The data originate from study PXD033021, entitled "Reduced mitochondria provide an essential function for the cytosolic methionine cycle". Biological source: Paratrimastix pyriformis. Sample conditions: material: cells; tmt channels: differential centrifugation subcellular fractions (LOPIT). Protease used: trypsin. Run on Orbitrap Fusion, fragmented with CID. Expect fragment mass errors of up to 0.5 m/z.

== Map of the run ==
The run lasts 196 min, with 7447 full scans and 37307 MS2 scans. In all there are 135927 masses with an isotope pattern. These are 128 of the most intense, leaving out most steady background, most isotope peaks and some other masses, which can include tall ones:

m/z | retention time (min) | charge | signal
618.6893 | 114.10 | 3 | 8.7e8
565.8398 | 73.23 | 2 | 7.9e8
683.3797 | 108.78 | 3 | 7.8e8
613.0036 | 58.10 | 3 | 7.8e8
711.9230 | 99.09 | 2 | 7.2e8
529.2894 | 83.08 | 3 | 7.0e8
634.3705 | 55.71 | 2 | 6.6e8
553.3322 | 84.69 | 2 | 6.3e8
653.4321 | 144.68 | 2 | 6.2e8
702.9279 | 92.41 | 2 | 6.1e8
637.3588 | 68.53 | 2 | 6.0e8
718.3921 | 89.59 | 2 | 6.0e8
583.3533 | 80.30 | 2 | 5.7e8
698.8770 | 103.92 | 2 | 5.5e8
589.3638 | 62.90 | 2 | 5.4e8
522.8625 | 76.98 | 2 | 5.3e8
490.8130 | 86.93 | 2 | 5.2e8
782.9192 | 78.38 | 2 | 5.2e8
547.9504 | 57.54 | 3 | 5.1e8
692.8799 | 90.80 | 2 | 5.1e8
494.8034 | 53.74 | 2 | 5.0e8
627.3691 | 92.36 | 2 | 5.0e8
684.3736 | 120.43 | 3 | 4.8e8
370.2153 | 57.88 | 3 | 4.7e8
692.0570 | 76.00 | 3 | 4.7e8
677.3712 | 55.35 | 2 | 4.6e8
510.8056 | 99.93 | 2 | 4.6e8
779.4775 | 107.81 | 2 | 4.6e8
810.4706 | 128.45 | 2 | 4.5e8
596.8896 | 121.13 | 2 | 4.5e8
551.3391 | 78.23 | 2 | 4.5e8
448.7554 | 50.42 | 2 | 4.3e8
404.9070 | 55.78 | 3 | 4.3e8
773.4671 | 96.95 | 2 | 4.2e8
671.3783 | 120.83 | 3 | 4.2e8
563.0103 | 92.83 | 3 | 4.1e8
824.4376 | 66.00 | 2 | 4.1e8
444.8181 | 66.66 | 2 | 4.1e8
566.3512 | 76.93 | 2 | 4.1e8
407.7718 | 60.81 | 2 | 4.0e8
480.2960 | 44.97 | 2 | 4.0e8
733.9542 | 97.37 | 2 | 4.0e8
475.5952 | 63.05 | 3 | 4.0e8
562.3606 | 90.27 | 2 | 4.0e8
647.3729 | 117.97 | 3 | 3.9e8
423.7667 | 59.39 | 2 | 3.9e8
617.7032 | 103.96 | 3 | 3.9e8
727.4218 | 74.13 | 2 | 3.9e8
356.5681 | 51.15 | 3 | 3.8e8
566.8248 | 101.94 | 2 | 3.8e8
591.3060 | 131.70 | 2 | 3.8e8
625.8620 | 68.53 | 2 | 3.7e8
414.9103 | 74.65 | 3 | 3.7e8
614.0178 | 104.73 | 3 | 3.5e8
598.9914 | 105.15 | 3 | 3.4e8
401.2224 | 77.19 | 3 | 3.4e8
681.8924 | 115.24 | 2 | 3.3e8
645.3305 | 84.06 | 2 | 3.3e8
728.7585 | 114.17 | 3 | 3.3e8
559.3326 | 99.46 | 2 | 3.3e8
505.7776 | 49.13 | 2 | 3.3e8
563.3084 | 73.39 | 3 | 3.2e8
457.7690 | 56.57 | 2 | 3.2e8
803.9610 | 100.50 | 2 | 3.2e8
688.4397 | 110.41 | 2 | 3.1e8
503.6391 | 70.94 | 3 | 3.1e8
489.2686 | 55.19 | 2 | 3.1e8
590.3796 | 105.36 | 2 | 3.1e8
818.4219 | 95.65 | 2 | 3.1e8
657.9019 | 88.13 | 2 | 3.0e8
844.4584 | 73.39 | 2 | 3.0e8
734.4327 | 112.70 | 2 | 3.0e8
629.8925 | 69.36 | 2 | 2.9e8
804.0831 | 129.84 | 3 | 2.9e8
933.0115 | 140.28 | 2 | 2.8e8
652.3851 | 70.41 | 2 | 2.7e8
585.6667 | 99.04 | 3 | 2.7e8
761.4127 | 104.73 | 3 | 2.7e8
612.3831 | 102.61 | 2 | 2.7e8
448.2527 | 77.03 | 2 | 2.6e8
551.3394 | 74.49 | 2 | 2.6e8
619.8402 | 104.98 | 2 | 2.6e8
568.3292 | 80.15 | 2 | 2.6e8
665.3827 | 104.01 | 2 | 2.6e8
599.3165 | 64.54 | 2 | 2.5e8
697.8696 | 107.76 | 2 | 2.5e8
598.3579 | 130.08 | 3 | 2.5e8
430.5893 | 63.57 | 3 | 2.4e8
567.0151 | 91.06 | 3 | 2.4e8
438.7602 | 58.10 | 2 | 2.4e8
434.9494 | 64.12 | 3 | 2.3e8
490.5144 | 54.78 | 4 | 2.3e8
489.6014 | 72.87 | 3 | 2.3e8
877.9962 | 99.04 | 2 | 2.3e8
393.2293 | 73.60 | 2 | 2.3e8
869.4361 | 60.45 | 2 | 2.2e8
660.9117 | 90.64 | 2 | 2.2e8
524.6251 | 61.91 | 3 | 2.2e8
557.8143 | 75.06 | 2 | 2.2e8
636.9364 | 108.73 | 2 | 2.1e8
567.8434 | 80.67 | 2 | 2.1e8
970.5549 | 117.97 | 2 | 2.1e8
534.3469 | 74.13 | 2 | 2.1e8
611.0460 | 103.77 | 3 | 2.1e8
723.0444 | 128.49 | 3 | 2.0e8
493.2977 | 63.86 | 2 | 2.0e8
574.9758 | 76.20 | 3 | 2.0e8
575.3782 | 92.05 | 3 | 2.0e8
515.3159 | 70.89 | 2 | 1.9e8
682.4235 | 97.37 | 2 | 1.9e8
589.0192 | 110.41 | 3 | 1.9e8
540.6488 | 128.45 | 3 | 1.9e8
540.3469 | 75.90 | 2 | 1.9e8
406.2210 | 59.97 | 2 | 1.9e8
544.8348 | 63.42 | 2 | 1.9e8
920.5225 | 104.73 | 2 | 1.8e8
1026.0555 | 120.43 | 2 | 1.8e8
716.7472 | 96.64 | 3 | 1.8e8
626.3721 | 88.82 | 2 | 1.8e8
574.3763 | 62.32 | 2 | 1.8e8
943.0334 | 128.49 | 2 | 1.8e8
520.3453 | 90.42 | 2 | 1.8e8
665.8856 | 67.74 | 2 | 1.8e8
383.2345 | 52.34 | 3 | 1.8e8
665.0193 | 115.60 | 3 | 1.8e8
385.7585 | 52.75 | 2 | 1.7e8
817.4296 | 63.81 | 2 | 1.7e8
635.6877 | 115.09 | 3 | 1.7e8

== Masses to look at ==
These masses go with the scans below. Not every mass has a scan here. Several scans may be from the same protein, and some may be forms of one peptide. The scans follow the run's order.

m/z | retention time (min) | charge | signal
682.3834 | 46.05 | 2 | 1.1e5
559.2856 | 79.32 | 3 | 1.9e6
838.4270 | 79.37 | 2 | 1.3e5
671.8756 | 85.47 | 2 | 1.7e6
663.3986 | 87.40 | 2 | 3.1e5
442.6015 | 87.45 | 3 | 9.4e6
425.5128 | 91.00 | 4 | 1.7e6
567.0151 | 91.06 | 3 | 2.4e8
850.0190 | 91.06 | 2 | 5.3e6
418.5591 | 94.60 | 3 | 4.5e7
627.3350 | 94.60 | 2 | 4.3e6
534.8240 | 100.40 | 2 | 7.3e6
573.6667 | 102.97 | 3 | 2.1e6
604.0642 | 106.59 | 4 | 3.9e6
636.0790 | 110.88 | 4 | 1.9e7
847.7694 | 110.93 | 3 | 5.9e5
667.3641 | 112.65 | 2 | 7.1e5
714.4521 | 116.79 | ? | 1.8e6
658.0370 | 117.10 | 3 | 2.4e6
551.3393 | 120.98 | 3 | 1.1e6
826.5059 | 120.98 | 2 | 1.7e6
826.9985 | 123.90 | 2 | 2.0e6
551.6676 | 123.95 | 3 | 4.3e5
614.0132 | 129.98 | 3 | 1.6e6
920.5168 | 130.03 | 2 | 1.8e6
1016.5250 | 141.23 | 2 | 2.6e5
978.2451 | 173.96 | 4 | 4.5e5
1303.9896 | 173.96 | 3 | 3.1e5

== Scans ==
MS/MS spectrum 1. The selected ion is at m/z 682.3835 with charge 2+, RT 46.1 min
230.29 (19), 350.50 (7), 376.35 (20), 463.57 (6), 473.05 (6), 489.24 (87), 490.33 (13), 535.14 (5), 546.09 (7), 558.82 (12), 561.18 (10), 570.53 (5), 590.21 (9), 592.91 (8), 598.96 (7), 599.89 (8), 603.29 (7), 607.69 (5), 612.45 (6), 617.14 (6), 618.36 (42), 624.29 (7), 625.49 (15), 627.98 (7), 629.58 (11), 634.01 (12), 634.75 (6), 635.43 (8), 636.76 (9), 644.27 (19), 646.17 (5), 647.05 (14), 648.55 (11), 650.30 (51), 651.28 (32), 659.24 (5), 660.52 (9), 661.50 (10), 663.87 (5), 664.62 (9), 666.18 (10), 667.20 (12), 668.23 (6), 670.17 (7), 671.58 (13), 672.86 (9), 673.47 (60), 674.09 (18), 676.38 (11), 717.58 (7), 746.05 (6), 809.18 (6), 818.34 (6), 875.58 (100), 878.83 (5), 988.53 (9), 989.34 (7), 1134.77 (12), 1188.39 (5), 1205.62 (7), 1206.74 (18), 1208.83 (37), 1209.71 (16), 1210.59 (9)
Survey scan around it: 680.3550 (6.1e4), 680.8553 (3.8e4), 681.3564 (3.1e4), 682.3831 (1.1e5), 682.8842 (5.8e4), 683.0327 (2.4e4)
Possible sequences:
1) [TMT6plex]-GSDGTVGANK[TMT6plex] - confident
Protein: Pyruvate:ferredoxin oxidoreductase (PAPYR_5359, A0ABQ8UHW7)
Ion assignments: 376.35 [y1]; 489.24 [b3]; 490.33 [y2]; 618.36 [y4]; 673.47 [precursor-18^2]; 717.58 [y5]; 875.58 [y7]; 988.53 [b9]; 989.34 [b9 13C]

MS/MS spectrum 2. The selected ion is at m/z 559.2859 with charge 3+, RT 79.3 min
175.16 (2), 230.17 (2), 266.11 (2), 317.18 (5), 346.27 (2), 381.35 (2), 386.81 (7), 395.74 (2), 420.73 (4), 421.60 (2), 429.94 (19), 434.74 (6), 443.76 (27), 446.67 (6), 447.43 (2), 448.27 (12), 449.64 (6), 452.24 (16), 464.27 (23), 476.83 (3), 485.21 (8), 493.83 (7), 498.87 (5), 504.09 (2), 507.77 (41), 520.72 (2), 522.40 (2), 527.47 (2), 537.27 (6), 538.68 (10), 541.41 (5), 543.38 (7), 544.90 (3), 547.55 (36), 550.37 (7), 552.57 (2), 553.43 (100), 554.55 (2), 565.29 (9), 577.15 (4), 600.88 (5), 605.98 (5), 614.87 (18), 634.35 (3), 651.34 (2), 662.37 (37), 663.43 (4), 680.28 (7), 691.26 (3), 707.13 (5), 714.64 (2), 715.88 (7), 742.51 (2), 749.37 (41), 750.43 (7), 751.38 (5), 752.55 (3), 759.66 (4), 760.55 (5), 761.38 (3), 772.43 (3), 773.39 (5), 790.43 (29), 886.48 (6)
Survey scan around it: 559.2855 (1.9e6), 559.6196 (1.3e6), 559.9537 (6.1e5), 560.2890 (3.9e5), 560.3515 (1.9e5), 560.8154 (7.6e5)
Possible sequences:
1) [TMT6plex]-SIFGDHQDVMAAR - confident
Protein: Pyruvate:ferredoxin oxidoreductase (PAPYR_5359, A0ABQ8UHW7)
Ion assignments: 175.16 [y1]; 395.74 [y7^2]; 443.76 [b6^2]; 448.27 [y4]; 464.27 [y8^2]; 507.77 [b7^2]; 547.55 [y5]; 550.37 [y10^2]; 553.43 [precursor-18^3]; 565.29 [b8^2]; 614.87 [b9^2 or y11-18^2]; 634.35 [b4]; 662.37 [y6]; 663.43 [y6 13C]; 715.88 [b11^2]; 749.37 [b5]; 750.43 [b5 13C]; 772.43 [y7-18]; 790.43 [y7]; 886.48 [b6]

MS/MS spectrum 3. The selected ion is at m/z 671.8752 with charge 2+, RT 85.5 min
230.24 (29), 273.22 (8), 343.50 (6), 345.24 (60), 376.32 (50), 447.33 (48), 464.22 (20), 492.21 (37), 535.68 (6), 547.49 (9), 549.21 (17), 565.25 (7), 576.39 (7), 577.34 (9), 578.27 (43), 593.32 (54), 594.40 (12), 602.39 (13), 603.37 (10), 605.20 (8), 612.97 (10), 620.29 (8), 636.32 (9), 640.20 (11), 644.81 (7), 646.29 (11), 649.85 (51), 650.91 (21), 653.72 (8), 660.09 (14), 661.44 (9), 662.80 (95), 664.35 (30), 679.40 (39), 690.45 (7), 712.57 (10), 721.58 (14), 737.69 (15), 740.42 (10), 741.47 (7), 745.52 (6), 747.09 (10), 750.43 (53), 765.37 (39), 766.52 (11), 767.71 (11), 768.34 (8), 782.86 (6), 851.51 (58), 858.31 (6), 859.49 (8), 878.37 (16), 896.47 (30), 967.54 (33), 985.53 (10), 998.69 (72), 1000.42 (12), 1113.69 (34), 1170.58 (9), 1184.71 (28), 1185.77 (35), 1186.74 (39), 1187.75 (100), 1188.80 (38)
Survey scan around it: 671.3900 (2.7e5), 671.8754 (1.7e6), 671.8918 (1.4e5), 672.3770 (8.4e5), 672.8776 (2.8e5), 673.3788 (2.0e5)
Possible sequences:
1) [TMT6plex]-DFTATMAK[TMT6plex] - confident
Protein: Pyruvate:ferredoxin oxidoreductase (PAPYR_5359, A0ABQ8UHW7)
Ion assignments: 345.24 [b1]; 376.32 [y1]; 447.33 [y2]; 464.22 [a2]; 492.21 [b2]; 565.25 [a3]; 576.39 [b3-17]; 578.27 [y3]; 593.32 [b3]; 594.40 [b3 13C]; 636.32 [a4]; 646.29 [b4-18]; 661.44 [y4-18]; 662.80 [precursor-18^2]; 664.35 [b4]; 679.40 [y4]; 750.43 [y5]; 765.37 [b5]; 766.52 [b5 13C]; 851.51 [y6]; 878.37 [b6-18]; 896.47 [b6]; 967.54 [b7]; 998.69 [y7]

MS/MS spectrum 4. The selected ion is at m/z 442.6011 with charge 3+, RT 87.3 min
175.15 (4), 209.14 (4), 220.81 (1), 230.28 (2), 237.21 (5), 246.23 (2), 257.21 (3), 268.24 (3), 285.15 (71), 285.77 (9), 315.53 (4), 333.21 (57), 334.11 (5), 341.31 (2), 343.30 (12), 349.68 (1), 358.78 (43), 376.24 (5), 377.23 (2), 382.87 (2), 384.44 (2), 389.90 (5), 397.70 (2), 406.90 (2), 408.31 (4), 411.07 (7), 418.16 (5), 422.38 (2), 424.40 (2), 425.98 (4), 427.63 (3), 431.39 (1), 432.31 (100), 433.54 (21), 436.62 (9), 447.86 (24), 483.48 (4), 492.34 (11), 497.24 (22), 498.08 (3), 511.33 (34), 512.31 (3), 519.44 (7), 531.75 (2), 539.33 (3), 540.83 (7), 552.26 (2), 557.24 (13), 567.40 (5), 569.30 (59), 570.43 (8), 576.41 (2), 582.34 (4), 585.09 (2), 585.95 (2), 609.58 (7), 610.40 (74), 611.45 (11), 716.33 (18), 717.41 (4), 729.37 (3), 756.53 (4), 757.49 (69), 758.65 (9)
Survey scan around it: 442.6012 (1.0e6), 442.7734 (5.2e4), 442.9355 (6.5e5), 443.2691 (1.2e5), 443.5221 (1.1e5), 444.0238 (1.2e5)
Possible sequences:
1) [TMT6plex]-IPAVFHVSAR - confident
Protein: Pyruvate:ferredoxin oxidoreductase (PAPYR_5359, A0ABQ8UHW7)
Ion assignments: 175.15 [y1]; 246.23 [y2]; 285.15 [y5^2]; 333.21 [y3]; 343.30 [b1]; 358.78 [y6^2]; 408.31 [y7^2]; 432.31 [y4]; 436.62 [precursor-18^3]; 447.86 [b6^2]; 492.34 [y9^2]; 497.24 [b7^2]; 511.33 [b3]; 512.31 [b3 13C]; 540.83 [b8^2]; 569.30 [y5]; 570.43 [y5 13C]; 576.41 [b9^2]; 610.40 [b4]; 611.45 [b4 13C]; 716.33 [y6]; 717.41 [y6 13C]; 757.49 [b5]; 758.65 [b5 13C]

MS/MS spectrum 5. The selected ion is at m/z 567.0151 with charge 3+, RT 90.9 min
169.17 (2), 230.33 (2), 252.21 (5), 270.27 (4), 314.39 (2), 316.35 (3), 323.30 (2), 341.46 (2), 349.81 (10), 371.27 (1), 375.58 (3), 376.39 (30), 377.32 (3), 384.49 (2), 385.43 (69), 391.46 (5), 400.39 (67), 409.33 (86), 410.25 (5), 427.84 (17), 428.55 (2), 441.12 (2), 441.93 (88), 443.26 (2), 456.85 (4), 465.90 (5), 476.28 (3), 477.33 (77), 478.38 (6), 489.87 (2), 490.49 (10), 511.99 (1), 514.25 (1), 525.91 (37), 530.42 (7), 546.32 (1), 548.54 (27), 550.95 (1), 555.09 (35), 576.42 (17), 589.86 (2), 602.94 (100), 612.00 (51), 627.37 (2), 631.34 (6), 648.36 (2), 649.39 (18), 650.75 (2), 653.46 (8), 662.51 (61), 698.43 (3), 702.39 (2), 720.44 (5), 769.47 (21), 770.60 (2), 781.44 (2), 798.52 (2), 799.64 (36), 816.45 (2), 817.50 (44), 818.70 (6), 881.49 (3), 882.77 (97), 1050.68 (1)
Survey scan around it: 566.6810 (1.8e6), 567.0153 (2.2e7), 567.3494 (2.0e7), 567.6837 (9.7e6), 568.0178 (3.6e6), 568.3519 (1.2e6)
Possible sequences:
1) [TMT6plex]-HFLAALPATATK[TMT6plex] - confident
Protein: Pyruvate:ferredoxin oxidoreductase (PAPYR_5359, A0ABQ8UHW7)
Ion assignments: 349.81 [b4^2]; 376.39 [y1]; 377.32 [y1 13C]; 385.43 [b5^2]; 409.33 [y6^2]; 441.93 [b6^2]; 456.85 [y7-18^2]; 465.90 [y7^2]; 477.33 [y2]; 478.38 [y2 13C]; 490.49 [b7^2]; 525.91 [b8^2]; 530.42 [y3-18]; 548.54 [y3]; 576.42 [b9^2]; 602.94 [b10-18^2]; 612.00 [b10^2]; 627.37 [b3]; 631.34 [y4-18]; 649.39 [y4]; 653.46 [b11-18^2]; 662.51 [b11^2]; 698.43 [b4]; 702.39 [y5-18]; 720.44 [y5]; 769.47 [b5]; 770.60 [b5 13C]; 817.50 [y6]; 818.70 [y6 13C]; 1050.68 [b8]

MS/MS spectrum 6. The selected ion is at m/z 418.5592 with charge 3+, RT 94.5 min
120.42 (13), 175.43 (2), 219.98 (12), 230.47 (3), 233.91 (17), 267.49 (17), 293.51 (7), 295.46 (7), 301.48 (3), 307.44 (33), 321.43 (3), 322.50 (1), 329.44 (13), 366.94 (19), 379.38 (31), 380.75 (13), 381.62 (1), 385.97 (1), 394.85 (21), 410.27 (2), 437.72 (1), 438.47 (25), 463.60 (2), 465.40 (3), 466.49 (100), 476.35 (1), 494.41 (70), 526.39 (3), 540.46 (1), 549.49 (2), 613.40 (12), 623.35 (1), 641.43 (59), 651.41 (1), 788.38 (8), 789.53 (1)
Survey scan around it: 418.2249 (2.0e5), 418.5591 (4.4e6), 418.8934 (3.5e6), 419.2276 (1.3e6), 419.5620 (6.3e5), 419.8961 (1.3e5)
Possible sequences:
1) [TMT6plex]-VHFFDGFR - confident
Protein: Pyruvate:ferredoxin oxidoreductase (PAPYR_5359, A0ABQ8UHW7)
Ion assignments: 120.42 [imm F]; 175.43 [y1]; 233.91 [b2^2]; 301.48 [a1]; 307.44 [b3^2]; 321.43 [y5^2]; 329.44 [b1]; 379.38 [y3]; 380.75 [b4^2]; 394.85 [y6^2]; 438.47 [a2 or b5^2]; 466.49 [b2]; 494.41 [y4]; 613.40 [b3]; 641.43 [y5]; 788.38 [y6]; 789.53 [y6 13C]

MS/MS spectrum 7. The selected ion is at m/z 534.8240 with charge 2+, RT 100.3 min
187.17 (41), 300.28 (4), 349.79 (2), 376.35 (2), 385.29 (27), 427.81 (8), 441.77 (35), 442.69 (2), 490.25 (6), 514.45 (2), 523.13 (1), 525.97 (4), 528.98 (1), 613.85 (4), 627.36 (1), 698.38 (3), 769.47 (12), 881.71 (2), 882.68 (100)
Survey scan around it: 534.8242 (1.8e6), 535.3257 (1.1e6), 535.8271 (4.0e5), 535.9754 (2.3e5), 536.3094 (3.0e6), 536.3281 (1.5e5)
Against scan 5, the neutral mass is about 630.39 Da lighter. The peaks in common include that scan's b3, b4, b4^2, b5, b5^2 and b6^2. Shifted by that mass: that scan's y6 to 187.17 (y2 here).
Possible sequences:
1) [TMT6plex]-HFLAALPA - confident
Protein: Pyruvate:ferredoxin oxidoreductase (PAPYR_5359, A0ABQ8UHW7)
Ion assignments: 187.17 [y2]; 300.28 [y3]; 349.79 [b4^2]; 385.29 [b5^2]; 441.77 [b6^2]; 525.97 [precursor-18^2]; 627.36 [b3]; 698.38 [b4]; 769.47 [b5]; 882.68 [b6]

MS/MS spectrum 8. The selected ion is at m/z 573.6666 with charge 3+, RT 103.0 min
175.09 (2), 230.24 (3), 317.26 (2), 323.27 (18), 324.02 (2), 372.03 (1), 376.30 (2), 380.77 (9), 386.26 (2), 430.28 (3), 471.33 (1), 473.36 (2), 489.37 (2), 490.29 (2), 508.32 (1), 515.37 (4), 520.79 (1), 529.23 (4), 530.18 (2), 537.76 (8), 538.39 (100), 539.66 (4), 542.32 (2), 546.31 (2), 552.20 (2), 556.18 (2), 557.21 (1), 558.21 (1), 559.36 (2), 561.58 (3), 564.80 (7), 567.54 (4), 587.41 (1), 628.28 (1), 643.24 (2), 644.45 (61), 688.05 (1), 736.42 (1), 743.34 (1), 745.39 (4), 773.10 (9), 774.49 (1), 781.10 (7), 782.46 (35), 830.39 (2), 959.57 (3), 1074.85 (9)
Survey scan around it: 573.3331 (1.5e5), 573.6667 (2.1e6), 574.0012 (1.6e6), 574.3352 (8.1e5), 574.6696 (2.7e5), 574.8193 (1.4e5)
Possible sequences:
1) [TMT6plex]-SLVDWEDIK[TMT6plex]R - confident
Protein: Pyruvate:ferredoxin oxidoreductase (PAPYR_5359, A0ABQ8UHW7)
Ion assignments: 323.27 [y3^2]; 380.77 [y4^2]; 430.28 [b2]; 515.37 [y2-17]; 537.76 [b7^2]; 538.39 [y6^2]; 644.45 [b4]; 773.10 [b9^2]; 830.39 [b5]; 959.57 [b6]; 1074.85 [b7]

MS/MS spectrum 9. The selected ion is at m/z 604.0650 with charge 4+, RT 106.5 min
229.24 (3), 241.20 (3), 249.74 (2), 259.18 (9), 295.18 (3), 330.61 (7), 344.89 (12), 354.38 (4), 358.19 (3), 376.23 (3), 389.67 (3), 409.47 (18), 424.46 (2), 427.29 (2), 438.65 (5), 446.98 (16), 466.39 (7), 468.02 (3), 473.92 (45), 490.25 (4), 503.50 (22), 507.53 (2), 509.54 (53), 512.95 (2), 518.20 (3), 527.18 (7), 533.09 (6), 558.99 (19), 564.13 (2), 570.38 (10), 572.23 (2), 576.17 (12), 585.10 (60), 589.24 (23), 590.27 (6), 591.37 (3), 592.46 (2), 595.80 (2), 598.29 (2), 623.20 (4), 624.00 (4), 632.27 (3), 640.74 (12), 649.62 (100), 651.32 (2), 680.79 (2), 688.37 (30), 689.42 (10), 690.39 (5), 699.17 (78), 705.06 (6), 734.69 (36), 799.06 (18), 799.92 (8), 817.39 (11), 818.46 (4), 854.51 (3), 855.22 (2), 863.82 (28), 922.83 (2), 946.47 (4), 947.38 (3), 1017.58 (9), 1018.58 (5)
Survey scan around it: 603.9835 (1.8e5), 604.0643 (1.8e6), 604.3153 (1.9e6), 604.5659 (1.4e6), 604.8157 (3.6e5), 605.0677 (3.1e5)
Possible sequences:
1) [TMT6plex]-GAC[Carbamidomethyl]AVEEAVEYLNAHGHK[TMT6plex] - confident
Protein: Pyruvate:ferredoxin oxidoreductase (PAPYR_5359, A0ABQ8UHW7)
Ion assignments: 259.18 [a1]; 344.89 [b5^2]; 358.19 [b2]; 376.23 [y1]; 409.47 [b6^2]; 446.98 [y6^2]; 473.92 [b7^2]; 503.50 [y7^2]; 509.54 [b8^2]; 518.20 [b3]; 558.99 [b9^2]; 570.38 [y3]; 576.17 [y13^3]; 585.10 [y8^2]; 589.24 [b4]; 590.27 [b4 13C]; 649.62 [y9^2]; 688.37 [b5]; 699.17 [y10^2]; 734.69 [y11^2]; 799.06 [y12^2]; 817.39 [b6]; 863.82 [y13^2]; 946.47 [b7]; 1017.58 [b8]; 1018.58 [b8 13C]

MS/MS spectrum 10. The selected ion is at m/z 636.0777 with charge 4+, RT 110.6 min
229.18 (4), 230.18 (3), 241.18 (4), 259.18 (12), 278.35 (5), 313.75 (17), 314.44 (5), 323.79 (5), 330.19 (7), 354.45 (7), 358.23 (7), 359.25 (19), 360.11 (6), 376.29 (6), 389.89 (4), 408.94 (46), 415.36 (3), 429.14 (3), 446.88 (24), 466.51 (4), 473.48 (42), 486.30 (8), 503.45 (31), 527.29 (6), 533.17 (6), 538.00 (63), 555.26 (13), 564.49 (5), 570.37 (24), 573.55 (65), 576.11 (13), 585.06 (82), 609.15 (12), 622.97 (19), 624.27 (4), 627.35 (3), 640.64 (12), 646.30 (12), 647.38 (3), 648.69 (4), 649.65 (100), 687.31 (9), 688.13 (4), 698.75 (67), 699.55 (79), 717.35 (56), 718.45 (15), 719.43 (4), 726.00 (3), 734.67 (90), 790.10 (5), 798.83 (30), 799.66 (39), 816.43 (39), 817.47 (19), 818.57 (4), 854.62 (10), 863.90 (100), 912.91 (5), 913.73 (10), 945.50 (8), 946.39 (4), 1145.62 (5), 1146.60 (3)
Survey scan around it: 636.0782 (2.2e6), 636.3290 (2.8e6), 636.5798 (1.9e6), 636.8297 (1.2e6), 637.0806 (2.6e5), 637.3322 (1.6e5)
Against scan 9, this peptide measures about 128.05 Da heavier. Shared peaks include that scan's y7^2, y8^2, y9^2, y10^2, y11^2, y12^2, y13^2 and y13^3. Moved by the same mass, divided by the ion's charge: that scan's b2 to 486.30 (b4 here), b3 to 646.30 (b5 here), b4 to 717.35 (b6 here), b5 to 816.43 (b7 here), b5^2 to 408.94 (b7^2 here).
Possible sequences:
1) [TMT6plex]-GAGAC[Carbamidomethyl]AVEEAVEYLNAHGHK[TMT6plex] - confident
Protein: Pyruvate:ferredoxin oxidoreductase (PAPYR_5359, A0ABQ8UHW7)
Ion assignments: 259.18 [a1]; 330.19 [a2]; 354.45 [y4^2]; 359.25 [y1-17 or b6^2]; 376.29 [y1]; 389.89 [y5^2]; 408.94 [b7^2]; 415.36 [b3]; 446.88 [y6^2]; 473.48 [b8^2]; 486.30 [b4]; 503.45 [y7^2]; 538.00 [b9^2]; 570.37 [y3]; 573.55 [b10^2]; 576.11 [y13^3]; 585.06 [y8^2]; 609.15 [y14^3]; 622.97 [b11^2]; 646.30 [b5]; 647.38 [b5 13C]; 649.65 [y9^2]; 687.31 [b12^2]; 698.75 [y10^2]; 717.35 [b6]; 718.45 [b6 13C]; 734.67 [y11^2]; 798.83 [y12^2]; 816.43 [b7]; 817.47 [b7 13C]; 854.62 [y13-18^2]; 863.90 [y13^2]; 912.91 [y14^2]; 945.50 [b8]; 946.39 [b8 13C]; 1145.62 [b10]; 1146.60 [b10 13C]

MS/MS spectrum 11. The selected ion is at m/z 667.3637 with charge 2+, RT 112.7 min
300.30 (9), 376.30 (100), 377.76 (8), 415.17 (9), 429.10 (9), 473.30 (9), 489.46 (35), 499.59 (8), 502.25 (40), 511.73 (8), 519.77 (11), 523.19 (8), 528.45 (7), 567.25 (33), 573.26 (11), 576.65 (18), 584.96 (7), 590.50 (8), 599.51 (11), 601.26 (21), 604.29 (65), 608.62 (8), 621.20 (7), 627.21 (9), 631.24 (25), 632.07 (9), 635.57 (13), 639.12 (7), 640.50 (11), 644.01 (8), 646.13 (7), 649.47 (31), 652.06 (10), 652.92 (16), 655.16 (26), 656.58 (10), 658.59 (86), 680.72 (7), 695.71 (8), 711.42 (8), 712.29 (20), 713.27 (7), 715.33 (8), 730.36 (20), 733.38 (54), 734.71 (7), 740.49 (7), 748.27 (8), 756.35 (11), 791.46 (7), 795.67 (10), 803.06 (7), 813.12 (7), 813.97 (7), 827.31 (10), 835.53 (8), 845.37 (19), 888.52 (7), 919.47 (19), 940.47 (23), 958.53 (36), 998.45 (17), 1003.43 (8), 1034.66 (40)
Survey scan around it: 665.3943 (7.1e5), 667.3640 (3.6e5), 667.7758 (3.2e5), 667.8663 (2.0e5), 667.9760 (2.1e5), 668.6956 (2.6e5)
Possible sequences:
1) SLVDWEDIK[TMT6plex] - confident
Protein: Pyruvate:ferredoxin oxidoreductase (PAPYR_5359, A0ABQ8UHW7)
Ion assignments: 300.30 [b3]; 376.30 [y1]; 415.17 [b4]; 489.46 [y2]; 567.25 [y7^2]; 601.26 [b5]; 604.29 [y3]; 658.59 [precursor-18^2]; 712.29 [b6-18]; 713.27 [b6-18 13C]; 715.33 [y4-18]; 730.36 [b6]; 733.38 [y4]; 827.31 [b7-18]; 845.37 [b7]; 919.47 [y5]; 940.47 [b8-18]; 958.53 [b8]; 1034.66 [y6]

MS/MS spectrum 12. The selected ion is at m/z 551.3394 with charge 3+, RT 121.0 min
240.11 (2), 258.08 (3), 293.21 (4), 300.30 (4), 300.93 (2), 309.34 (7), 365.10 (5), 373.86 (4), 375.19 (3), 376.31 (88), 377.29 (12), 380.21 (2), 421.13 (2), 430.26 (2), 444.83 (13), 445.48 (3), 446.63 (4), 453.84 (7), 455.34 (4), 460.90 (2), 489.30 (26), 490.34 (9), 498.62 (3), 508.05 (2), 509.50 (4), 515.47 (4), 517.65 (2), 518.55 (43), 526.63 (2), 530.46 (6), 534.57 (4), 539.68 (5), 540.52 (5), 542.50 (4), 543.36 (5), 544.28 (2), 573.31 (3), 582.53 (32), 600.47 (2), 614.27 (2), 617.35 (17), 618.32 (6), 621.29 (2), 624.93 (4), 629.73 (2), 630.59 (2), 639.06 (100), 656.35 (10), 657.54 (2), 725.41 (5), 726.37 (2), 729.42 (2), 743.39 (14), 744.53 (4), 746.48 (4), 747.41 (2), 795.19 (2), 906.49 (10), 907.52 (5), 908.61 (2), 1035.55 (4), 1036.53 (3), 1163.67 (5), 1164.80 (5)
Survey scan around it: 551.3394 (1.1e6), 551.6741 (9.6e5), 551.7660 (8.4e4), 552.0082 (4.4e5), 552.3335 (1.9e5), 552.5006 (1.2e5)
Possible sequences:
1) [TMT6plex]-ISILSYEQIK[TMT6plex] - confident
Protein: Pyruvate:ferredoxin oxidoreductase (PAPYR_5359, A0ABQ8UHW7)
Ion assignments: 376.31 [y1]; 377.29 [y1 13C]; 430.26 [b2]; 444.83 [b6-18^2]; 453.84 [b6^2]; 455.34 [y5^2]; 489.30 [y2]; 490.34 [y2 13C]; 518.55 [b7^2]; 543.36 [b3]; 544.28 [b3 13C]; 573.31 [b8-18^2]; 582.53 [b8^2]; 617.35 [y3]; 618.32 [y3 13C]; 639.06 [b9^2]; 656.35 [b4]; 657.54 [b4 13C]; 725.41 [b5-18]; 726.37 [b5-18 13C]; 743.39 [b5]; 744.53 [b5 13C]; 746.48 [y4]; 747.41 [y4 13C]; 906.49 [b6]; 907.52 [b6 13C]; 1035.55 [b7]; 1163.67 [b8]; 1164.80 [b8 13C]

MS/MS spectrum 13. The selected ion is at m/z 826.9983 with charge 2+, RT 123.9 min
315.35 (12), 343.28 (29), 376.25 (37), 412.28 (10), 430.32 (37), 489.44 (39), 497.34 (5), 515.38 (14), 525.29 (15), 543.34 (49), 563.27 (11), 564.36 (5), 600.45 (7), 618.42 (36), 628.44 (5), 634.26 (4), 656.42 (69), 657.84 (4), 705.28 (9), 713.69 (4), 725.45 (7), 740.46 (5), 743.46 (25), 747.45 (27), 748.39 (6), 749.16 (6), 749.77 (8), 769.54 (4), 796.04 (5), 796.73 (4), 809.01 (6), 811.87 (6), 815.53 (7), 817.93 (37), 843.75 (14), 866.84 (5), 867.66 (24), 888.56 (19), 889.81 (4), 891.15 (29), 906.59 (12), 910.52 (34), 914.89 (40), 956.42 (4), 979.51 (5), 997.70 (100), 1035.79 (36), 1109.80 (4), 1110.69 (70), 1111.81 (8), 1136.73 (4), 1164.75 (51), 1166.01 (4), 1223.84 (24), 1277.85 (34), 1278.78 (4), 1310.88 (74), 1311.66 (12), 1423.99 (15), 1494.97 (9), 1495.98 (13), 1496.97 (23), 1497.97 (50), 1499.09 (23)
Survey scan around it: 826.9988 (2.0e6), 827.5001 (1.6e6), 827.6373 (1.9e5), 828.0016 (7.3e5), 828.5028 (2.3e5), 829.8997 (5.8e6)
Relative to scan 12, this peptide measures about 0.99 Da heavier. Recurring here: that scan's b2, b3, b4, b5, b6, b7, y1 and y2.
Possible sequences:
1) [TMT6plex]-ISILSYEQ[Deamidated]IK[TMT6plex] - confident
Protein: Pyruvate:ferredoxin oxidoreductase (PAPYR_5359, A0ABQ8UHW7)
Ion assignments: 315.35 [a1]; 343.28 [b1]; 376.25 [y1]; 412.28 [b2-18]; 430.32 [b2]; 489.44 [y2]; 515.38 [a3]; 525.29 [b3-18]; 543.34 [b3]; 600.45 [y3-18]; 618.42 [y3]; 628.44 [a4]; 656.42 [b4]; 725.45 [b5-18]; 743.46 [b5]; 747.45 [y4]; 748.39 [y4 13C]; 817.93 [precursor-18^2]; 888.56 [b6-18]; 906.59 [b6]; 910.52 [y5]; 979.51 [y6-18]; 997.70 [y6]; 1035.79 [b7]; 1110.69 [y7]; 1111.81 [y7 13C]; 1136.73 [a8]; 1164.75 [b8]; 1223.84 [y8]; 1277.85 [b9]; 1278.78 [b9 13C]; 1310.88 [y9]

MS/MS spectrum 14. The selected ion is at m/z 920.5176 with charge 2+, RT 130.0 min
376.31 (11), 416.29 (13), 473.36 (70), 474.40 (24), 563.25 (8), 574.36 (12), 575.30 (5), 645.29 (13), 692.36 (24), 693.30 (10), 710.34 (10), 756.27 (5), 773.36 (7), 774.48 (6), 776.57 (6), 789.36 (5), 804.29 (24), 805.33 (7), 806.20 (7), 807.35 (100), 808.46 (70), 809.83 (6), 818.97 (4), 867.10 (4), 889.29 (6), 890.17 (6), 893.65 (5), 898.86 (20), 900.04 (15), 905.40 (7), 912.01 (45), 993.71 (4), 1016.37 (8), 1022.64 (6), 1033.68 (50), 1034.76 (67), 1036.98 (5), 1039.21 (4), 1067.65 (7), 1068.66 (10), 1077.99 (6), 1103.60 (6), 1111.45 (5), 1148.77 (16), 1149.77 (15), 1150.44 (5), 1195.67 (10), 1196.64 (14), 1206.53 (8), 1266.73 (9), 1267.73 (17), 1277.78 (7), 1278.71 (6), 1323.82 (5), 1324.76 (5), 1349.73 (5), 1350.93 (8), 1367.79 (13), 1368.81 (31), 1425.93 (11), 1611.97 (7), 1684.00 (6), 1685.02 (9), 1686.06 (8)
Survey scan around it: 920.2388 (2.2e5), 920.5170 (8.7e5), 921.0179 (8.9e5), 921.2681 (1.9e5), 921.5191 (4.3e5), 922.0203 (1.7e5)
Possible sequences:
1) [TMT6plex]-SVFEN[Deamidated]LFQATPK[TMT6plex] - confident
Protein: Pyruvate:ferredoxin oxidoreductase (PAPYR_5359, A0ABQ8UHW7)
Ion assignments: 376.31 [y1]; 416.29 [b2]; 473.36 [y2]; 474.40 [y2 13C]; 563.25 [b3]; 574.36 [y3]; 575.30 [y3 13C]; 645.29 [y4]; 692.36 [b4]; 693.30 [b4 13C]; 773.36 [y5]; 789.36 [b5-18]; 807.35 [b5]; 912.01 [precursor-18^2]; 1033.68 [y7]; 1067.65 [b7]; 1148.77 [y8]; 1195.67 [b8]; 1266.73 [b9]; 1277.78 [y9]; 1278.71 [y9 13C]; 1349.73 [b10-18]; 1367.79 [b10]

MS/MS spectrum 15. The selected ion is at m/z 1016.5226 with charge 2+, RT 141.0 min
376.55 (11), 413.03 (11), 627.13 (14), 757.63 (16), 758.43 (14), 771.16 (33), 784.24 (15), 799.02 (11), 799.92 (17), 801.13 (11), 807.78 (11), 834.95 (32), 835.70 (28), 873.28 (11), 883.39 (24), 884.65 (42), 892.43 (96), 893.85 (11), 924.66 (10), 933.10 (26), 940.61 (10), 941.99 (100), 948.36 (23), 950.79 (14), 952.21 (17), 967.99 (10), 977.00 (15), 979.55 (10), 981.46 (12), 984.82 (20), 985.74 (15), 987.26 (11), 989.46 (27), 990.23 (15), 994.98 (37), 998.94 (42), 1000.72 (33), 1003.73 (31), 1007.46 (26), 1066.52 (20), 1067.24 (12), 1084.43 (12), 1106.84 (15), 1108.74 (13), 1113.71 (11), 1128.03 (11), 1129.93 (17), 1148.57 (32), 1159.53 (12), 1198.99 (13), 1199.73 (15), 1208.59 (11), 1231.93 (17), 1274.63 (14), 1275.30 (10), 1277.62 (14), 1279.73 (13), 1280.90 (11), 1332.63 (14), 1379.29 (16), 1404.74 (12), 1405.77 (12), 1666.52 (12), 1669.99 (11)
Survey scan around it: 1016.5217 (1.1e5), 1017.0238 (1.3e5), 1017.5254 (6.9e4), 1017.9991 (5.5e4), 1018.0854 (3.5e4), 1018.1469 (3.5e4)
Possible sequences:
1) [TMT6plex]-AIASQALSIFGDHQDVM - confident
Protein: Pyruvate:ferredoxin oxidoreductase (PAPYR_5359, A0ABQ8UHW7)
Ion assignments: 771.16 [b13^2]; 834.95 [b14^2]; 884.65 [b7]; 892.43 [b15^2]; 941.99 [b16^2]; 948.36 [y8]; 1007.46 [precursor-18^2]; 1148.57 [y10]; 1231.93 [b10]; 1332.63 [y12]

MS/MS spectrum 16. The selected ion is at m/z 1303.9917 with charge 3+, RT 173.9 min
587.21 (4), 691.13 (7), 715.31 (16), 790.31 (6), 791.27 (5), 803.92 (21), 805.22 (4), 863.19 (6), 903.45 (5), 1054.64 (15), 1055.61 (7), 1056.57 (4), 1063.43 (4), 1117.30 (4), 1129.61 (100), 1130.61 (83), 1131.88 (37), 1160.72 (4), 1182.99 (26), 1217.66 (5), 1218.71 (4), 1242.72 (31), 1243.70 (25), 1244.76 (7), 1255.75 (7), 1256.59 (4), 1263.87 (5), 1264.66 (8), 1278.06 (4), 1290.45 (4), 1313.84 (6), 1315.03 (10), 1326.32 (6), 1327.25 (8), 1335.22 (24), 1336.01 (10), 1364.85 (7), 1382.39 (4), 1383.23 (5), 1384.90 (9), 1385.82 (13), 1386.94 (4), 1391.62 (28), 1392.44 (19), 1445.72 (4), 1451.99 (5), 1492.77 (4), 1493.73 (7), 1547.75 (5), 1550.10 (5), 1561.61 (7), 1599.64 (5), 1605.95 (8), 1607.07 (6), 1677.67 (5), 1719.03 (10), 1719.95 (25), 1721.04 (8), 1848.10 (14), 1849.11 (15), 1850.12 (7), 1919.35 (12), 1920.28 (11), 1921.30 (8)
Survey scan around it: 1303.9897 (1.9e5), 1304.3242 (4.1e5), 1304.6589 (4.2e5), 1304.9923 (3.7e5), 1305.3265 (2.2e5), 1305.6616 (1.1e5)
Possible sequences:
1) [TMT6plex]-GTAQQPEIYFQLLEASNNEYAALPEIVQEQMR - confident
Protein: Pyruvate:ferredoxin oxidoreductase (PAPYR_5359, A0ABQ8UHW7)
Ion assignments: 903.45 [y7]; 1054.64 [b8]; 1055.61 [b8 13C]; 1129.61 [y9]; 1130.61 [y9 13C]; 1217.66 [b9]; 1218.71 [b9 13C]; 1242.72 [y10]; 1243.70 [y10 13C]; 1263.87 [b20^2]; 1264.66 [y22-18^2]; 1313.84 [y11]; 1364.85 [b10]; 1382.39 [b23-18^2]; 1384.90 [y12]; 1391.62 [b23^2]; 1492.77 [b11]; 1547.75 [y13]; 1550.10 [y26^2]; 1605.95 [b12]; 1607.07 [b12 13C]; 1719.03 [b13]; 1848.10 [b14]; 1849.11 [b14 13C]

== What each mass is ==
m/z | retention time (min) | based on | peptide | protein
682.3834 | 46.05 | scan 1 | [TMT6plex]-GSDGTVGANK[TMT6plex] | Pyruvate:ferredoxin oxidoreductase (A0ABQ8UHW7)
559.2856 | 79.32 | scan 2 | [TMT6plex]-SIFGDHQDVMAAR | Pyruvate:ferredoxin oxidoreductase (A0ABQ8UHW7)
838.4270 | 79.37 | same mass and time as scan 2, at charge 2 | [TMT6plex]-SIFGDHQDVMAAR | Pyruvate:ferredoxin oxidoreductase (A0ABQ8UHW7)
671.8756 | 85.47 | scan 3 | [TMT6plex]-DFTATMAK[TMT6plex] | Pyruvate:ferredoxin oxidoreductase (A0ABQ8UHW7)
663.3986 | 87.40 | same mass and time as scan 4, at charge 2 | [TMT6plex]-IPAVFHVSAR | Pyruvate:ferredoxin oxidoreductase (A0ABQ8UHW7)
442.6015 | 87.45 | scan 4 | [TMT6plex]-IPAVFHVSAR | Pyruvate:ferredoxin oxidoreductase (A0ABQ8UHW7)
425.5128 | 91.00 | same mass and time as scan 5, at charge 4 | [TMT6plex]-HFLAALPATATK[TMT6plex] | Pyruvate:ferredoxin oxidoreductase (A0ABQ8UHW7)
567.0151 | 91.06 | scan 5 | [TMT6plex]-HFLAALPATATK[TMT6plex] | Pyruvate:ferredoxin oxidoreductase (A0ABQ8UHW7)
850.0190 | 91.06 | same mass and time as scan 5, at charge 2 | [TMT6plex]-HFLAALPATATK[TMT6plex] | Pyruvate:ferredoxin oxidoreductase (A0ABQ8UHW7)
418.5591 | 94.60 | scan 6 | [TMT6plex]-VHFFDGFR | Pyruvate:ferredoxin oxidoreductase (A0ABQ8UHW7)
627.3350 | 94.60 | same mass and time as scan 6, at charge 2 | [TMT6plex]-VHFFDGFR | Pyruvate:ferredoxin oxidoreductase (A0ABQ8UHW7)
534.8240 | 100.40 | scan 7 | [TMT6plex]-HFLAALPA | Pyruvate:ferredoxin oxidoreductase (A0ABQ8UHW7)
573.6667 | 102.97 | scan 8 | [TMT6plex]-SLVDWEDIK[TMT6plex]R | Pyruvate:ferredoxin oxidoreductase (A0ABQ8UHW7)
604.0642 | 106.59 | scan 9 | [TMT6plex]-GAC[Carbamidomethyl]AVEEAVEYLNAHGHK[TMT6plex] | Pyruvate:ferredoxin oxidoreductase (A0ABQ8UHW7)
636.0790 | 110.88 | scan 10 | [TMT6plex]-GAGAC[Carbamidomethyl]AVEEAVEYLNAHGHK[TMT6plex] | Pyruvate:ferredoxin oxidoreductase (A0ABQ8UHW7)
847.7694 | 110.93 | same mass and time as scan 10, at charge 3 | [TMT6plex]-GAGAC[Carbamidomethyl]AVEEAVEYLNAHGHK[TMT6plex] | Pyruvate:ferredoxin oxidoreductase (A0ABQ8UHW7)
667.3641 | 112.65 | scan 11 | SLVDWEDIK[TMT6plex] | Pyruvate:ferredoxin oxidoreductase (A0ABQ8UHW7)
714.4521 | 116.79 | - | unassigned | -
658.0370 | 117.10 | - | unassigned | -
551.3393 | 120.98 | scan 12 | [TMT6plex]-ISILSYEQIK[TMT6plex] | Pyruvate:ferredoxin oxidoreductase (A0ABQ8UHW7)
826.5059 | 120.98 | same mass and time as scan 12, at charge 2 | [TMT6plex]-ISILSYEQIK[TMT6plex] | Pyruvate:ferredoxin oxidoreductase (A0ABQ8UHW7)
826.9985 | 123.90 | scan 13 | [TMT6plex]-ISILSYEQ[Deamidated]IK[TMT6plex] | Pyruvate:ferredoxin oxidoreductase (A0ABQ8UHW7)
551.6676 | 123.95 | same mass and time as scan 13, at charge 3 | [TMT6plex]-ISILSYEQ[Deamidated]IK[TMT6plex] | Pyruvate:ferredoxin oxidoreductase (A0ABQ8UHW7)
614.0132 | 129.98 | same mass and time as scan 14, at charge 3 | [TMT6plex]-SVFEN[Deamidated]LFQATPK[TMT6plex] | Pyruvate:ferredoxin oxidoreductase (A0ABQ8UHW7)
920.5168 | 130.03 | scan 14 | [TMT6plex]-SVFEN[Deamidated]LFQATPK[TMT6plex] | Pyruvate:ferredoxin oxidoreductase (A0ABQ8UHW7)
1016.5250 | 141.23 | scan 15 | [TMT6plex]-AIASQALSIFGDHQDVM | Pyruvate:ferredoxin oxidoreductase (A0ABQ8UHW7)
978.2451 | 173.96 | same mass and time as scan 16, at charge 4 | [TMT6plex]-GTAQQPEIYFQLLEASNNEYAALPEIVQEQMR | Pyruvate:ferredoxin oxidoreductase (A0ABQ8UHW7)
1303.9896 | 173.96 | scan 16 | [TMT6plex]-GTAQQPEIYFQLLEASNNEYAALPEIVQEQMR | Pyruvate:ferredoxin oxidoreductase (A0ABQ8UHW7)

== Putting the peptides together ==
- Scans 1, 2, 3, 4, 5, 6, 7, 8, 9, 10, 11, 12, 13, 14, 15 and 16: 15 peptides of Pyruvate:ferredoxin oxidoreductase (PAPYR_5359, A0ABQ8UHW7). These scans cover residues 104-133, 167-174, 182-201, 216-247, 276-295, 311-322, 367-386 and 424-433 of its 1200 residues.